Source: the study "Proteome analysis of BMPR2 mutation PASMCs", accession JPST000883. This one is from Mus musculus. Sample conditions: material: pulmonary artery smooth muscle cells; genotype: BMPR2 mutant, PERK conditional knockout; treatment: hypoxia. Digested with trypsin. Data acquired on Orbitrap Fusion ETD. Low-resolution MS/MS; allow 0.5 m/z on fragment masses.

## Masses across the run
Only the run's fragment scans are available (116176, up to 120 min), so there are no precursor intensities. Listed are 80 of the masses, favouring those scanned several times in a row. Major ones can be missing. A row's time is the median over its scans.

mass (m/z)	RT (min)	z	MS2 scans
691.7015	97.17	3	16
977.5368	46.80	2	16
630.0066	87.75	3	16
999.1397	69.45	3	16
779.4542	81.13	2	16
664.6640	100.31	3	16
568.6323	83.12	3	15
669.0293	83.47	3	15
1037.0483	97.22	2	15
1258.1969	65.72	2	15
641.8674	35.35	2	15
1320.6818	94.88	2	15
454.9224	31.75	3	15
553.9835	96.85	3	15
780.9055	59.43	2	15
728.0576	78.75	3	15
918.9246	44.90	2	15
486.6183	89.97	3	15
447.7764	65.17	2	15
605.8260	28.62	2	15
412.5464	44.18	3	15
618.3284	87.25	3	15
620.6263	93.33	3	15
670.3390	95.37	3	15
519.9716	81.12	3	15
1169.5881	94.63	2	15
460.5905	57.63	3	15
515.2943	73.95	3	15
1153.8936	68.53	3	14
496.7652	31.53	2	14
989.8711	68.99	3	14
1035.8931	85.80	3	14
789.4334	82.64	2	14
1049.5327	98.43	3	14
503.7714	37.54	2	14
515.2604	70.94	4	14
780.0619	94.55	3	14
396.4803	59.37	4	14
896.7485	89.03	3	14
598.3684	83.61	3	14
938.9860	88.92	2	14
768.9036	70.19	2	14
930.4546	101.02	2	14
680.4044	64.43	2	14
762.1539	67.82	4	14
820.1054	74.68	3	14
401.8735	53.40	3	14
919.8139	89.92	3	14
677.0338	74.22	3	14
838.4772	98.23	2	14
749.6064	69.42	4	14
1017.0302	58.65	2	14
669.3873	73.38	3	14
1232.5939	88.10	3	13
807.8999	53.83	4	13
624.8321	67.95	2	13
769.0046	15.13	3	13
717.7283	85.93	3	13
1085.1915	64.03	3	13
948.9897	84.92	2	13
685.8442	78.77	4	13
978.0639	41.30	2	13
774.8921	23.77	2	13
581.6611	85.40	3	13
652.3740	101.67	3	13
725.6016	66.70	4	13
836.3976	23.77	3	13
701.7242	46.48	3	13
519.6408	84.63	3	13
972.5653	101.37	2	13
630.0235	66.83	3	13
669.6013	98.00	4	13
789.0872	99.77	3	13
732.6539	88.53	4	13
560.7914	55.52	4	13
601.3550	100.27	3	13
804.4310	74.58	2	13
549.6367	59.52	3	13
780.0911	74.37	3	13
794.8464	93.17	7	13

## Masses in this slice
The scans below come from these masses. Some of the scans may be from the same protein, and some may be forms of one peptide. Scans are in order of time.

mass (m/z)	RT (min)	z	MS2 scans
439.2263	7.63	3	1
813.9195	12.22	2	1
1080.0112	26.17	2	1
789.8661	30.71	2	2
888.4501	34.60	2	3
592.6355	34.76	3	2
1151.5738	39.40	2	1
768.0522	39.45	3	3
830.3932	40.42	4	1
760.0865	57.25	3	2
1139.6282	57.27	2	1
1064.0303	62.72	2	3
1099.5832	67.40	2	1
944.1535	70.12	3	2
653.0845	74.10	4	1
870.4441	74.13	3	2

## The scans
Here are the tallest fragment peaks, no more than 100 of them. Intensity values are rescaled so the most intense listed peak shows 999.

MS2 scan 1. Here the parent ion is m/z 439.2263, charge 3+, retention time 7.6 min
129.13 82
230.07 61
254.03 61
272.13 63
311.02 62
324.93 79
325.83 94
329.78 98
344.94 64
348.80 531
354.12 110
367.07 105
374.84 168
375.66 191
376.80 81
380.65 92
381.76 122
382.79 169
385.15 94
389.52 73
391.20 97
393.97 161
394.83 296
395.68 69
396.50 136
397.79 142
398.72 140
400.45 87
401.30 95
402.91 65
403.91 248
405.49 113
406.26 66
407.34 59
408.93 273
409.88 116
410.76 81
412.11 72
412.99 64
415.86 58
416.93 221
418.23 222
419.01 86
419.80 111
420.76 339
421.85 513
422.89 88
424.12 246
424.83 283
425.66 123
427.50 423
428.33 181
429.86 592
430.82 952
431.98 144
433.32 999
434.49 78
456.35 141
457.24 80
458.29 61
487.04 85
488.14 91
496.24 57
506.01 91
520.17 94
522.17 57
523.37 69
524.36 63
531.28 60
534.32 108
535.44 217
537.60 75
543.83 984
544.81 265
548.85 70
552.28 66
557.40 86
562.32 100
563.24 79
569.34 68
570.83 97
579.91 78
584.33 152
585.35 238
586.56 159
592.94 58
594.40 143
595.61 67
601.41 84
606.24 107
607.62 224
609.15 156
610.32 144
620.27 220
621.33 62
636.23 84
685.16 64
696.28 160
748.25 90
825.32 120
Peptide matches:
  TKNFESGKNYK [0.99]
Protein: Synaptosomal-associated protein 23 (Snap23, O09044)
What each peak is:
- y1-H2O, 129.13
- b2, 230.07
- y6++, 348.80
- b6++, 354.12
- b7++, 382.79
- y3, 424.12
- precursor-H2O+++, 433.32
- y8++, 487.04
- y9++, 543.83
- y4, 552.28
- b10++, 585.35
- b5, 620.27
- b5 isotope, 621.33
- y6, 696.28
- y7, 825.32

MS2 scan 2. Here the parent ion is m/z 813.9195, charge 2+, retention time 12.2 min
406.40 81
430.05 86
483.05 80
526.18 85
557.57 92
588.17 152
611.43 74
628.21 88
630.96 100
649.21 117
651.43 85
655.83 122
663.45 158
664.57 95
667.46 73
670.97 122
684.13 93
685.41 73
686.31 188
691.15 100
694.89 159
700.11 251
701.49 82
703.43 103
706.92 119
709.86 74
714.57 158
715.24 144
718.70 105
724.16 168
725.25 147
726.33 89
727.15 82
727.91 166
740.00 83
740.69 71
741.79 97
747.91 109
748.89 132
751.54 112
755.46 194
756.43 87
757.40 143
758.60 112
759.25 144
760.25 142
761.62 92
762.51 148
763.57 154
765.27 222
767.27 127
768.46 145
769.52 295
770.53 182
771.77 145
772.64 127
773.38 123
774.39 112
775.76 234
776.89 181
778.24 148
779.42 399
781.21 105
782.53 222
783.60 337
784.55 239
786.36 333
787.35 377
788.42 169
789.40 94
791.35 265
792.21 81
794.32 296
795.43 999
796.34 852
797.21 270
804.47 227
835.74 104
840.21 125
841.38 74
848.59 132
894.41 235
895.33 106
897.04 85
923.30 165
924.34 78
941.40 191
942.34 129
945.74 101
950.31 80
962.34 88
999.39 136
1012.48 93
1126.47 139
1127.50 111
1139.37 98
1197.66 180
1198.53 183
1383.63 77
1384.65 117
Peptide matches:
  TASAVAGKTPDASPEPK [0.99]
Protein: 26S proteasome non-ATPase regulatory subunit 1 (Psmd1, Q3TXS7)
What each peak is:
- b5, 430.05
- y6-NH3, 611.43
- y6, 628.21
- b8, 686.31
- b16++, 740.69
- y16++, 763.57
- b9, 787.35
- b9 isotope, 788.42
- y8, 840.21
- y8 isotope, 841.38
- y9, 941.40
- y9 isotope, 942.34
- b11, 999.39
- y11, 1126.47
- y11 isotope, 1127.50
- y12, 1197.66
- b15, 1383.63

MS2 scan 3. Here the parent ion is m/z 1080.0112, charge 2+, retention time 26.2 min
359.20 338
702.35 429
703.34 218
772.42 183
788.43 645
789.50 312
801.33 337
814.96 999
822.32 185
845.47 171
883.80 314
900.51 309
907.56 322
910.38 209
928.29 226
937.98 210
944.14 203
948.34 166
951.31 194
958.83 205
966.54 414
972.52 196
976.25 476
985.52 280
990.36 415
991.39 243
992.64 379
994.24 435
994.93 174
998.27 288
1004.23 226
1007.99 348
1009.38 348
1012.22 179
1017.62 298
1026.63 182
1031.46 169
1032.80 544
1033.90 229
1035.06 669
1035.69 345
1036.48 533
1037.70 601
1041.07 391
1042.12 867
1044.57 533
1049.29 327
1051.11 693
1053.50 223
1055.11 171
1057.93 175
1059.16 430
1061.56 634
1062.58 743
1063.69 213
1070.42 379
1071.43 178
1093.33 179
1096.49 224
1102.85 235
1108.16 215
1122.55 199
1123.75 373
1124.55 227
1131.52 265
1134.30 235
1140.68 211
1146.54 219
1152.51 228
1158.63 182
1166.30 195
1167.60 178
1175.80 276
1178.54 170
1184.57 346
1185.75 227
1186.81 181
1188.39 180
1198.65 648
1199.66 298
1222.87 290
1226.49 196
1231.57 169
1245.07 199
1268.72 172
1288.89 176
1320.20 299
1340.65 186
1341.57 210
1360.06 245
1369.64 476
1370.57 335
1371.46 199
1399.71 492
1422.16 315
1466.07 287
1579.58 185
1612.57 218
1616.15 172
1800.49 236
Peptide matches:
  ATWGDGGDNSPSNVVSKQPSR [0.99]
Protein: Synaptosomal-associated protein 23 (Snap23, O09044)
What each peak is:
- y3 or b3, 359.20
- y6, 702.35
- y6 isotope, 703.34
- y7, 801.33
- y16++, 814.96
- y8, 900.51
- y19++, 994.24
- y20++, 1044.57
- y11, 1198.65
- y11 isotope, 1199.66
- y12-NH3, 1268.72
- b14-H2O, 1340.65
- b14-NH3, 1341.57
- y13, 1399.71

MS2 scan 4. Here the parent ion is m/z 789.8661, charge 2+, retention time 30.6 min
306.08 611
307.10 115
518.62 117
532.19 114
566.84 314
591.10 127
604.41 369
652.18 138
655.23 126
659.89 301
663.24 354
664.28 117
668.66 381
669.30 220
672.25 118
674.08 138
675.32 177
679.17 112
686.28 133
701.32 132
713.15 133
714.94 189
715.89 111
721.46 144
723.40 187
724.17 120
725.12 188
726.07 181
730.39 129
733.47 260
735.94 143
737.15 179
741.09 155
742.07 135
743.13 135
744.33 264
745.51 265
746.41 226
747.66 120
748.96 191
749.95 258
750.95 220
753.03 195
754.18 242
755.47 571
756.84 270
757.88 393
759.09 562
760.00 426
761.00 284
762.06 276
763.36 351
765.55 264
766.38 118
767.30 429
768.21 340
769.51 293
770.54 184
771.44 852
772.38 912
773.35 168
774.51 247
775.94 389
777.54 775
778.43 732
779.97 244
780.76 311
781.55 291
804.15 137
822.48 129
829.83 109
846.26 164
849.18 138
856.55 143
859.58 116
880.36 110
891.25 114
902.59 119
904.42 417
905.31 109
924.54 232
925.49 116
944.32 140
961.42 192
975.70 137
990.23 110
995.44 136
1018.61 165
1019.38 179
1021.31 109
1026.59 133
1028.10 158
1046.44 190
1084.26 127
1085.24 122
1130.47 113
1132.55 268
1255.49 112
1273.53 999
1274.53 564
Peptide matches:
  IEEGMDQINKDMR [0.99]
Protein: Synaptosomal-associated protein 23 (Snap23, O09044)
What each peak is:
- y2, 306.08
- a5 or y4-NH3, 532.19
- y10++, 604.41
- y5, 663.24
- y5 isotope, 664.28
- y11++, 668.66
- y12++, 733.47
- precursor-H2O++, 780.76
- y7, 904.42
- y7 isotope, 905.31
- y8, 1019.38
- b11-H2O, 1255.49
- b11, 1273.53
- b11 isotope, 1274.53

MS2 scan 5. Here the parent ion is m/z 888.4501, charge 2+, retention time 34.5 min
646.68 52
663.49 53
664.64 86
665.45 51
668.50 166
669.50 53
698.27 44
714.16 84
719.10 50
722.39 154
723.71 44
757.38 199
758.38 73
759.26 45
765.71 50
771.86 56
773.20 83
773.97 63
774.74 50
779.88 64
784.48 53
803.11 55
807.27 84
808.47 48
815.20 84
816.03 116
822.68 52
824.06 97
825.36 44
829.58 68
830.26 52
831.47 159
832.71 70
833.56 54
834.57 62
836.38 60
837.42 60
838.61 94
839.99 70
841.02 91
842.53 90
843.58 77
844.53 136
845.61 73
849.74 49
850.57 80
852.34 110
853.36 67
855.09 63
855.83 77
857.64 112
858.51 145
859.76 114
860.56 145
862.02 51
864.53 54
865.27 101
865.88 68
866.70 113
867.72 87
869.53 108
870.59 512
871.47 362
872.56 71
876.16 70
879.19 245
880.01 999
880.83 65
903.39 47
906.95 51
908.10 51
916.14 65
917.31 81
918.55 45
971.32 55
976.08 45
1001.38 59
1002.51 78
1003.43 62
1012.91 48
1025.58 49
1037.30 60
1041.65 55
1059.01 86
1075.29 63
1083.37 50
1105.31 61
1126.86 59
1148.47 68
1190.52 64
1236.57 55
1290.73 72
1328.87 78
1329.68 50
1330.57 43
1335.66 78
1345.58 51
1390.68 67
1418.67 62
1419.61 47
Peptide matches:
  QKEGPPPAVDGMHVWK [0.98]
Protein: Prenylcysteine oxidase 1 (Pcyox1, Q9CQF9)
What each peak is:
- b14++, 722.39
- y6, 757.38
- y6 isotope, 758.38
- b10-NH3, 1002.51
- b10-NH3 isotope, 1003.43
- b12-NH3, 1190.52
- y11, 1236.57
- y13, 1390.68

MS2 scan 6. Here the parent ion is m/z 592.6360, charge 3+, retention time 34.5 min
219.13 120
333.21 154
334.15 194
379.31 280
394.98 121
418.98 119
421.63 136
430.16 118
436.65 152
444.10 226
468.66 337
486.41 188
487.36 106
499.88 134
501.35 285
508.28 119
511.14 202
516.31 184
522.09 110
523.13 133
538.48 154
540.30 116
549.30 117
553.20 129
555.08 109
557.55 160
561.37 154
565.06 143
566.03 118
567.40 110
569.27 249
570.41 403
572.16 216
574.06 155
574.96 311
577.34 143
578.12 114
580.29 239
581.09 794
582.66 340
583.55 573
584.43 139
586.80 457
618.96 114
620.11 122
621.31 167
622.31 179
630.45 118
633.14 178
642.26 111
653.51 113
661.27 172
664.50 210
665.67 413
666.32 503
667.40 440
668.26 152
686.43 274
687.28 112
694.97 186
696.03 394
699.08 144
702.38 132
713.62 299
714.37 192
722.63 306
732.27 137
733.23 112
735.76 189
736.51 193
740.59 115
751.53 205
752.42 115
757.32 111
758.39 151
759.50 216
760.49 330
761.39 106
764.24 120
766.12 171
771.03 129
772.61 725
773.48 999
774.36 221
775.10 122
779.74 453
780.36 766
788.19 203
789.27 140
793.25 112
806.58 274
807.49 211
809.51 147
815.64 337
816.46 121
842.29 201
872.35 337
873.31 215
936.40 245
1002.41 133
Peptide matches:
  QKEGPPPAVDGMHVWK [0.99]
Protein: Prenylcysteine oxidase 1 (Pcyox1, Q9CQF9)
What each peak is:
- y2, 333.21
- y8++, 486.41
- b5, 540.30
- y4, 569.27
- y10++, 570.41
- precursor-H2O+++, 586.80
- y11++, 618.96
- y13++, 696.03
- b14++, 722.63
- y6, 757.32
- y14++, 760.49
- b15++, 815.64
- y7, 872.35
- y7 isotope, 873.31

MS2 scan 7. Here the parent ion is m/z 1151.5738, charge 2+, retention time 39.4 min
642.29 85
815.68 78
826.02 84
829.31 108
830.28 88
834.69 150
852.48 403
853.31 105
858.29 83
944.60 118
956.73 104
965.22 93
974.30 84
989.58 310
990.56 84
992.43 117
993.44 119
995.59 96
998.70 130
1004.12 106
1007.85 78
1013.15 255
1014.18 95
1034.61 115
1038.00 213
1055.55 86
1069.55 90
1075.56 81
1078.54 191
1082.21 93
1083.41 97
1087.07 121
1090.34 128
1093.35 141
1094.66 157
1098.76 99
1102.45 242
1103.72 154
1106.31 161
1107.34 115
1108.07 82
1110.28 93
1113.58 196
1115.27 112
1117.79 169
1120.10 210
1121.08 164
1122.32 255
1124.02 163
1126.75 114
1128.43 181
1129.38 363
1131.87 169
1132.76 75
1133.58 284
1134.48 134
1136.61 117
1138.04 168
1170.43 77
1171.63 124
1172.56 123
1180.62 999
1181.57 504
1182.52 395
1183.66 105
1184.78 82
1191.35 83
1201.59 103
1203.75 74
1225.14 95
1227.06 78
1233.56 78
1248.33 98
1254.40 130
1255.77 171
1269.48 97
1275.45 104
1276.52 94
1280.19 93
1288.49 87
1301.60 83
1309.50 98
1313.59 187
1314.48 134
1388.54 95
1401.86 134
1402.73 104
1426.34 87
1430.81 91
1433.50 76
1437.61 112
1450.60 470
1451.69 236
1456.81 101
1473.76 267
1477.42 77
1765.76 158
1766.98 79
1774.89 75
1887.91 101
Peptide matches:
  VQGHDYEAGGSVIHPLNLHMK [0.99]
Protein: Prenylcysteine oxidase 1 (Pcyox1, Q9CQF9)
What each peak is:
- y5, 642.29
- b7, 829.31
- y7, 852.48
- y7 isotope, 853.31
- y8, 989.58
- y8 isotope, 990.56
- y19++, 1038.00
- b11-H2O, 1083.41
- y9 or y20++, 1102.45
- y10, 1201.59
- b13, 1313.59
- b13 isotope, 1314.48
- y13, 1402.73
- b14-NH3, 1433.50
- b14, 1450.60
- b14 isotope, 1451.69
- y14, 1473.76
- y16, 1765.76
- b17, 1774.89
- b18, 1887.91

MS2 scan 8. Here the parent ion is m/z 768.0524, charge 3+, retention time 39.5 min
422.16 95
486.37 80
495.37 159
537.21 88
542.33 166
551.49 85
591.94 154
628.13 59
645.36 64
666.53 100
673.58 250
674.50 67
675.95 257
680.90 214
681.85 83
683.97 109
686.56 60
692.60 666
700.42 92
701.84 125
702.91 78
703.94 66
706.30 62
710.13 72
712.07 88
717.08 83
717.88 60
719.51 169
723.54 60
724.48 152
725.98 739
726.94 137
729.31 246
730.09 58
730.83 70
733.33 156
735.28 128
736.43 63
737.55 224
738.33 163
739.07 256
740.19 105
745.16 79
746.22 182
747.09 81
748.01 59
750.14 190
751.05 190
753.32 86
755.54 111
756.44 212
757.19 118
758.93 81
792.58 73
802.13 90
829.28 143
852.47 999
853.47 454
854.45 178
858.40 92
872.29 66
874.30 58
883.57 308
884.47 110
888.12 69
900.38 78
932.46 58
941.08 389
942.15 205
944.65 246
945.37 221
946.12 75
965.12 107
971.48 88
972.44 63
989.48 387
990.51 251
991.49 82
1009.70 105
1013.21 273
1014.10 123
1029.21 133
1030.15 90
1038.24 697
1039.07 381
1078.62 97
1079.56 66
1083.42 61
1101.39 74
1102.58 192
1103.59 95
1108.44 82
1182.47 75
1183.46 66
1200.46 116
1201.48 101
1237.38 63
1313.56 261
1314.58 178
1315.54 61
Same neutral mass as scan 7, at another charge and at about the same time. The peaks in common include scan 7's b7, b13, y7, y8 and y19++.
Peptide matches:
  VQGHDYEAGGSVIHPLNLHMK [0.99]
Protein: Prenylcysteine oxidase 1 (Pcyox1, Q9CQF9)
What each peak is:
- b4, 422.16
- y8++, 495.37
- b5, 537.21
- b11++, 551.49
- y12++ or y18+++, 673.58
- y19+++, 692.60
- b6, 700.42
- y13++, 701.84
- b14++, 725.98
- y14++, 737.55
- y6, 755.54
- y15++, 802.13
- b7, 829.28
- y7, 852.47
- y7 isotope, 853.47
- y16++, 883.57
- b17++, 888.12
- b8, 900.38
- y17++, 941.08
- b18++, 944.65
- y8-H2O, 971.48
- y8, 989.48
- y8 isotope, 990.51
- y18++, 1009.70
- b19++, 1013.21
- y19++, 1038.24
- b20++, 1078.62
- b11-H2O, 1083.42
- b11, 1101.39
- y9, 1102.58
- y9 isotope, 1103.59
- b12-H2O, 1182.47
- b12-H2O isotope, 1183.46
- b12, 1200.46
- b12 isotope, 1201.48
- b13, 1313.56
- b13 isotope, 1314.58

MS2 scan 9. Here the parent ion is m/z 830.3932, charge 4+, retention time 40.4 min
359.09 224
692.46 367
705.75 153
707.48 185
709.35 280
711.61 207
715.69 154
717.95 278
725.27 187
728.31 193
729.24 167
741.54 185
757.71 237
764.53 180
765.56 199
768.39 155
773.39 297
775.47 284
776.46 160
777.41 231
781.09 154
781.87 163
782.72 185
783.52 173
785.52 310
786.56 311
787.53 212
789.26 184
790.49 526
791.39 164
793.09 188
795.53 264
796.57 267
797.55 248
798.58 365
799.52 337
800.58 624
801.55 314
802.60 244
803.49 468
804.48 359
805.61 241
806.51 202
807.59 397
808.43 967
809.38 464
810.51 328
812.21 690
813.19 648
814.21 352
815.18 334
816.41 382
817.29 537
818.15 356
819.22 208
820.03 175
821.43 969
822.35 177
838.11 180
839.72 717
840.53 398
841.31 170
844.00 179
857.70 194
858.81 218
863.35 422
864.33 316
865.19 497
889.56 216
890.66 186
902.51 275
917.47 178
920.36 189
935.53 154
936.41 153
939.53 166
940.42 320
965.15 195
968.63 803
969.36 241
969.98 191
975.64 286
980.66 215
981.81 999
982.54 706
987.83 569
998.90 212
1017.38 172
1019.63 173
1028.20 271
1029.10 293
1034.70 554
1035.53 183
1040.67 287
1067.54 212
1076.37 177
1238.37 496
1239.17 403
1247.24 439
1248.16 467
Peptide matches:
  TVGTPIASVPGSTNTGTVPGSEKDSDPMETEEK [0.90]
Protein: 26S proteasome non-ATPase regulatory subunit 1 (Psmd1, Q3TXS7)
What each peak is:
- b4, 359.09
- b8-H2O, 709.35
- y7, 863.35
- y16++, 889.56
- y18++, 968.63
- b11, 980.66
- y29+++, 987.83
- b12, 1067.54
- y20++, 1076.37
- y24++, 1247.24

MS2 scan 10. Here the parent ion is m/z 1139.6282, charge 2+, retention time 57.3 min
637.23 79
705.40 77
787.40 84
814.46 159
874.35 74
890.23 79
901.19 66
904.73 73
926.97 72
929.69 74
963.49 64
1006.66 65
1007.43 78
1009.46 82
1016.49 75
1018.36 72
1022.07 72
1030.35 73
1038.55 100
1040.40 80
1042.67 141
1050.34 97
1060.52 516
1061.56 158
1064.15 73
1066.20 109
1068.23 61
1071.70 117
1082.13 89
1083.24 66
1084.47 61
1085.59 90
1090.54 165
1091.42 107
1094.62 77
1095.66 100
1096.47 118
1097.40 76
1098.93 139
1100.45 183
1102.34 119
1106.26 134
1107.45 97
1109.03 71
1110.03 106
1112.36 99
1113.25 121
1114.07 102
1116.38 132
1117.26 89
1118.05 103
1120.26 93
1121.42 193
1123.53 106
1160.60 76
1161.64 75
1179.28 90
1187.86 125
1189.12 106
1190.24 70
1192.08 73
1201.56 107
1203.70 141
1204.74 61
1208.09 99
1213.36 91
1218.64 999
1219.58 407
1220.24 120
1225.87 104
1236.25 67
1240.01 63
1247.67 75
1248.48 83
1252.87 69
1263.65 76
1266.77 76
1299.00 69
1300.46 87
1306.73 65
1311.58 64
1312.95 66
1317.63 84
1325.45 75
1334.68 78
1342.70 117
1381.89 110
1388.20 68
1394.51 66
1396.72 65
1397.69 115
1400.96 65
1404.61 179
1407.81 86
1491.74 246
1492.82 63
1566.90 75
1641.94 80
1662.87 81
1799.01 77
Peptide matches:
  FVKELGLSSVPASGGLVGVYNGK [0.99]
Protein: Prenylcysteine oxidase 1 (Pcyox1, Q9CQF9)
What each peak is:
- y6, 637.23
- b7, 787.40
- b8, 874.35
- y10, 963.49
- y21++, 1016.49
- b10-H2O, 1042.67
- y11, 1050.34
- b10, 1060.52
- b10 isotope, 1061.56
- y22++, 1066.20
- y12, 1121.42
- y13-NH3, 1201.56
- y13, 1218.64
- y13 isotope, 1219.58
- y14, 1317.63
- y15, 1404.61
- y16, 1491.74
- y16 isotope, 1492.82
- b17, 1641.94

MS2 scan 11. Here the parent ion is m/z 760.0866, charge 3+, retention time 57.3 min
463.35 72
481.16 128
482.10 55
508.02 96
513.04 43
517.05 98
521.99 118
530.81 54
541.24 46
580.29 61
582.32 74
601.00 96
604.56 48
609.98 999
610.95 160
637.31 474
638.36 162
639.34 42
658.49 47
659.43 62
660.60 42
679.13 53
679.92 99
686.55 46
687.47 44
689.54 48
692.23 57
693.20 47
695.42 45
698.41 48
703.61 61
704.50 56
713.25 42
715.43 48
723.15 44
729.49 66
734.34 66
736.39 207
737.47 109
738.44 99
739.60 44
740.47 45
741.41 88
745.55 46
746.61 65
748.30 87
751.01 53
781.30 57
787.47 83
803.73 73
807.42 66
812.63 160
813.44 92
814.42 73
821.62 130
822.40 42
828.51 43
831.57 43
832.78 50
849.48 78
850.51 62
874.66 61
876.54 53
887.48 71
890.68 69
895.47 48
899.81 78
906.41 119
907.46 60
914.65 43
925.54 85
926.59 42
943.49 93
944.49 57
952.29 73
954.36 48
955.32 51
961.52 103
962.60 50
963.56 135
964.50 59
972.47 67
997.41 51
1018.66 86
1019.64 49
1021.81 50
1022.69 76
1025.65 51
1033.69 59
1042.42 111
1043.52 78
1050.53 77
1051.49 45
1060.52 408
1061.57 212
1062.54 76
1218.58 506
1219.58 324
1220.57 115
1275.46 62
Same neutral mass as scan 10, in a different charge state and at about the same time. The peaks in common include scan 10's b7, b10, y6, y10, y11 and y13.
Peptide matches:
  FVKELGLSSVPASGGLVGVYNGK [0.99]
Protein: Prenylcysteine oxidase 1 (Pcyox1, Q9CQF9)
What each peak is:
- y4, 481.16
- y4 isotope, 482.10
- y5, 580.29
- y13-H2O++, 601.00
- y13++, 609.98
- y6, 637.31
- y6 isotope, 638.36
- y7, 736.39
- y7 isotope, 737.47
- b7, 787.47
- b17-H2O++, 812.63
- b17++, 821.62
- y8, 849.48
- y9, 906.41
- y9 isotope, 907.46
- b9-H2O or y20-H2O++, 943.49
- b9, 961.52
- b9 isotope, 962.60
- y10, 963.56
- y10 isotope, 964.50
- y11, 1050.53
- y11 isotope, 1051.49
- b10, 1060.52
- b10 isotope, 1061.57
- y13, 1218.58
- y13 isotope, 1219.58

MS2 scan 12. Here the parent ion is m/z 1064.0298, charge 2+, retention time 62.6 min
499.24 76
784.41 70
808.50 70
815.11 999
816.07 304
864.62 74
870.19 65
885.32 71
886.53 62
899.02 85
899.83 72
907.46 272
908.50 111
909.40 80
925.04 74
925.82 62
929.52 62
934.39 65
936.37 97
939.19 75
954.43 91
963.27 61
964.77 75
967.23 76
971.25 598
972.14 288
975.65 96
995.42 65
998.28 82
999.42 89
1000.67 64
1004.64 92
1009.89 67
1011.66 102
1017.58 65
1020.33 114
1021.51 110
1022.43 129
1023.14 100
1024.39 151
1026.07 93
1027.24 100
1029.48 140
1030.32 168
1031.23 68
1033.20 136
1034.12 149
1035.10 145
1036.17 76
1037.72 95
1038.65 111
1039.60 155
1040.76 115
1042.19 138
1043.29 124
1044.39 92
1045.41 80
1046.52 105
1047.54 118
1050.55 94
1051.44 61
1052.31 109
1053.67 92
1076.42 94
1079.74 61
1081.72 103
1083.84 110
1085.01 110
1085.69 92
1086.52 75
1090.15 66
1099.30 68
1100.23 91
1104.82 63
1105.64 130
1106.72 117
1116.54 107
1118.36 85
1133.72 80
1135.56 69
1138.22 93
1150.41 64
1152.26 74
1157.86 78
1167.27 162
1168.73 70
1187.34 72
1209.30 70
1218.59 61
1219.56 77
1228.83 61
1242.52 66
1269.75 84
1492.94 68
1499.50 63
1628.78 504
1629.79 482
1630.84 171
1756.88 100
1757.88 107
Peptide matches:
  ADPSQPPSELGYTWNIPVR [0.90]
Protein: Glutamyl aminopeptidase (Enpep, P16406)
What each peak is:
- b5, 499.24
- y6, 784.41
- y14++, 815.11
- y7, 885.32
- y17++, 971.25
- b10, 1022.43
- y9, 1105.64
- y10, 1218.59
- b12, 1242.52
- y14, 1628.78
- y14 isotope, 1629.79
- y15 or b16, 1756.88

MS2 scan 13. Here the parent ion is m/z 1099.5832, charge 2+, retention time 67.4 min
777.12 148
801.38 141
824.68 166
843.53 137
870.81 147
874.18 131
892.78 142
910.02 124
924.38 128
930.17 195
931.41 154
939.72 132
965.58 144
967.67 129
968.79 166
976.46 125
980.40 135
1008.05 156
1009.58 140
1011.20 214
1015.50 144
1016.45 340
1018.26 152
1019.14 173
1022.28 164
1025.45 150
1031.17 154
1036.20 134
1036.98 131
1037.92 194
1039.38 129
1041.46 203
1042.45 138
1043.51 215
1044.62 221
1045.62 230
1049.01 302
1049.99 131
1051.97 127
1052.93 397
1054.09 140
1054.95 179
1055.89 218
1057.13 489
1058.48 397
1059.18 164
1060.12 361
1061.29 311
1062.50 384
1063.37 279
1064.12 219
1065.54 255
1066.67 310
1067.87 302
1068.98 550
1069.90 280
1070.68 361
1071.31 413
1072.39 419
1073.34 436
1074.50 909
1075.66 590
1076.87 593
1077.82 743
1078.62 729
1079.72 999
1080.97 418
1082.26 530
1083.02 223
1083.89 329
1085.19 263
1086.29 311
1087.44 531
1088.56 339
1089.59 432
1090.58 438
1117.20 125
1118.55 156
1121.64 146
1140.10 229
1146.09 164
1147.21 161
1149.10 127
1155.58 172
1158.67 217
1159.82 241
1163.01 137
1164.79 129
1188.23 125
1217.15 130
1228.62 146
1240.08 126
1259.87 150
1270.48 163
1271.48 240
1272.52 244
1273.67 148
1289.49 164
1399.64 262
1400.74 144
Peptide matches:
  EQVLETVKNNIEWLNVNR [0.90]
Protein: Glutamyl aminopeptidase (Enpep, P16406)
What each peak is:
- y6, 801.38
- b9, 1041.46
- b9 isotope, 1042.45
- y8, 1043.51
- precursor-H2O++, 1090.58
- b10, 1155.58
- y11, 1399.64
- y11 isotope, 1400.74

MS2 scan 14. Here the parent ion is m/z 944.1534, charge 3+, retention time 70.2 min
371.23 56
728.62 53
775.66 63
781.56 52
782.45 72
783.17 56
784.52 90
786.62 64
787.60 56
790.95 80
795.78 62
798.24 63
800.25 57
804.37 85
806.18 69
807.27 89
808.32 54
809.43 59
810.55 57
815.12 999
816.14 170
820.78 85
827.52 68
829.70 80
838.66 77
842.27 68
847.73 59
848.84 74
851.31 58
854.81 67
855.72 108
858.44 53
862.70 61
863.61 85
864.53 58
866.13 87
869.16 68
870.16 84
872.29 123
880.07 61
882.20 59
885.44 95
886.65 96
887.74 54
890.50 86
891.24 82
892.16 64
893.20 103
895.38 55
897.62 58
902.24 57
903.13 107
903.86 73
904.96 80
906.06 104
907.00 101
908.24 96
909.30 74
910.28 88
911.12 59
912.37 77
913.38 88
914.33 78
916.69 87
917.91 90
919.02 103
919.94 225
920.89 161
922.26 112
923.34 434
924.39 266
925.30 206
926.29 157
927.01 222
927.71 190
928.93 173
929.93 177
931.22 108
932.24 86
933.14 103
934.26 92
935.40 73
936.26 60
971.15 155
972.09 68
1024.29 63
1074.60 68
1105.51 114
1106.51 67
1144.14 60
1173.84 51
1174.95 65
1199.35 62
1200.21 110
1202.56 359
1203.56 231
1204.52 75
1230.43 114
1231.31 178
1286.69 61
Against scan 12, the neutral mass is about 703.39 Da heavier. The peaks in common include that scan's y6, y7, y9, y14++ and y17++. Moved by the same mass: that scan's b5 to 1202.56 (b11 here).
Peptide matches:
  FLLDSKADPSQPPSELGYTWNIPVR [0.99]
Protein: Glutamyl aminopeptidase (Enpep, P16406)
What each peak is:
- y3, 371.23
- y6, 784.52
- b15++, 807.27
- y14++, 815.12
- b16++, 863.61
- y7, 885.44
- b8, 890.50
- y17++, 971.15
- b10, 1074.60
- y9, 1105.51
- y9 isotope, 1106.51
- b11, 1202.56
- b11 isotope, 1203.56

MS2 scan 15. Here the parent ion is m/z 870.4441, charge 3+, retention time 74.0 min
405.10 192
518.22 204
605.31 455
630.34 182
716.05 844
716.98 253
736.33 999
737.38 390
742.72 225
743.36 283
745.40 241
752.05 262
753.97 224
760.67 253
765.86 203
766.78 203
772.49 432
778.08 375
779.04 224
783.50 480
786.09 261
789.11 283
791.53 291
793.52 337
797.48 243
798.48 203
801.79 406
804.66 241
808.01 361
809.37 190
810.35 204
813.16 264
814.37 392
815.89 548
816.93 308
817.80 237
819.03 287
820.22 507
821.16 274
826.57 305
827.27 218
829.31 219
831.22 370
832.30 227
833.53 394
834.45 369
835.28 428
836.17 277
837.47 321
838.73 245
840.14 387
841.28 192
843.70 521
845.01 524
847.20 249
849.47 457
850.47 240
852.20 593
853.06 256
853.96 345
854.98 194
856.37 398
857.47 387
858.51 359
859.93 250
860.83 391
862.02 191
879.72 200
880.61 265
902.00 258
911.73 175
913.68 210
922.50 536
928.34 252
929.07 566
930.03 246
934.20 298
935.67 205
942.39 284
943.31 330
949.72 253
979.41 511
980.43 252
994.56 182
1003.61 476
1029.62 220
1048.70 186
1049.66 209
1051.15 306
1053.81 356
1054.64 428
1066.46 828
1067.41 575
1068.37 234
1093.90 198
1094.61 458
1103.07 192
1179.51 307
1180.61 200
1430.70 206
Peptide matches:
  IVC[Carbamidomethyl]SGLLQASSSNLISGSVMSIEEK [0.99]
Protein: Prenylcysteine oxidase 1 (Pcyox1, Q9CQF9)
What each peak is:
- y3, 405.10
- y4, 518.22
- y5, 605.31
- b6, 630.34
- b14++, 716.05
- y6, 736.33
- y6 isotope, 737.38
- b7, 743.36
- b15++, 772.49
- b16++, 815.89
- y7, 835.28
- y7 isotope, 836.17
- y8, 922.50
- y18++, 934.20
- b9, 942.39
- y9, 979.41
- y9 isotope, 980.43
- b10, 1029.62
- y10, 1066.46
- y10 isotope, 1067.41
- b22++, 1103.07
- y11, 1179.51
- y11 isotope, 1180.61
- b14, 1430.70

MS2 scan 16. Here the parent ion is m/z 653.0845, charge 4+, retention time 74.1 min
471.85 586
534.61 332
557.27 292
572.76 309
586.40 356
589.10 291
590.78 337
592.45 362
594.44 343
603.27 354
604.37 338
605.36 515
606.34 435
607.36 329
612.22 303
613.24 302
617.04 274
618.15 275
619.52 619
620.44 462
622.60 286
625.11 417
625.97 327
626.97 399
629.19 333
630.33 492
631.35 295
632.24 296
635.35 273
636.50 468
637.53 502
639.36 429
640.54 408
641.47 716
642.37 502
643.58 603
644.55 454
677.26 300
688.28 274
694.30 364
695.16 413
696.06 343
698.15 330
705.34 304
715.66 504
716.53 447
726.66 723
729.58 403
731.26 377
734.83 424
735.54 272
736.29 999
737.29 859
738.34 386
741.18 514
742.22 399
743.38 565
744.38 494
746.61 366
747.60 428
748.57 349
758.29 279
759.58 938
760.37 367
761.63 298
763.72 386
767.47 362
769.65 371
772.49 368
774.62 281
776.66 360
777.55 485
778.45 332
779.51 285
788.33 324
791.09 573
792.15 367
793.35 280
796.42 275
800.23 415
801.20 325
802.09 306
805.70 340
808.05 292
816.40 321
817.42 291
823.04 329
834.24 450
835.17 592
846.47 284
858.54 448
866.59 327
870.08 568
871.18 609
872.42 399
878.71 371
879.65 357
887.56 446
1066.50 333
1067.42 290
The same neutral mass as scan 15, at another charge and at about the same time. Recurring here: that scan's b6, b7, b15++, y5, y6 and y10.
Peptide matches:
  IVC[Carbamidomethyl]SGLLQASSSNLISGSVMSIEEK [0.90]
Protein: Prenylcysteine oxidase 1 (Pcyox1, Q9CQF9)
What each peak is:
- y5, 605.36
- b6, 630.33
- y6, 736.29
- b7, 743.38
- y14++, 747.60
- b15++, 772.49
- y15++, 791.09
- y17++, 870.08
- y10, 1066.50

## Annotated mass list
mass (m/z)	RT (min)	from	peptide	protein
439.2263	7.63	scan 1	TKNFESGKNYK	Snap23
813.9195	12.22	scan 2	TASAVAGKTPDASPEPK	Psmd1
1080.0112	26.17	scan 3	ATWGDGGDNSPSNVVSKQPSR	Snap23
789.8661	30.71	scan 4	IEEGMDQINKDMR	Snap23
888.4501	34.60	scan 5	QKEGPPPAVDGMHVWK	Pcyox1
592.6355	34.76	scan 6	QKEGPPPAVDGMHVWK	Pcyox1
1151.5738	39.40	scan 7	VQGHDYEAGGSVIHPLNLHMK	Pcyox1
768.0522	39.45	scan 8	VQGHDYEAGGSVIHPLNLHMK	Pcyox1
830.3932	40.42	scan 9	TVGTPIASVPGSTNTGTVPGSEKDSDPMETEEK	Psmd1
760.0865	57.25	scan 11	FVKELGLSSVPASGGLVGVYNGK	Pcyox1
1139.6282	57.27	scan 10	FVKELGLSSVPASGGLVGVYNGK	Pcyox1
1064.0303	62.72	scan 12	ADPSQPPSELGYTWNIPVR	Enpep
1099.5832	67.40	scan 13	EQVLETVKNNIEWLNVNR	Enpep
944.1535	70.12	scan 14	FLLDSKADPSQPPSELGYTWNIPVR	Enpep
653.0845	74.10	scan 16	IVC[Carbamidomethyl]SGLLQASSSNLISGSVMSIEEK	Pcyox1
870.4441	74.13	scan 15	IVC[Carbamidomethyl]SGLLQASSSNLISGSVMSIEEK	Pcyox1

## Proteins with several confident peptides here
- Scans 1, 3 and 4: 3 peptides of Synaptosomal-associated protein 23 (Snap23, O09044). These scans cover residues 55-67 and 90-121 of its 210 residues.
- Scans 2 and 9: 2 peptides of 26S proteasome non-ATPase regulatory subunit 1 (Psmd1, Q3TXS7). These scans cover residues 270-319 of its 953 residues.
- Scans 5, 6, 7, 8, 10, 11, 15 and 16: 4 peptides of Prenylcysteine oxidase 1 (Pcyox1, Q9CQF9). These scans cover residues 80-100, 102-124, 256-280 and 391-406 of its 505 residues.
- Scans 12, 13 and 14: 3 peptides of Glutamyl aminopeptidase (Enpep, P16406). These scans cover residues 552-576 and 917-934 of its 945 residues.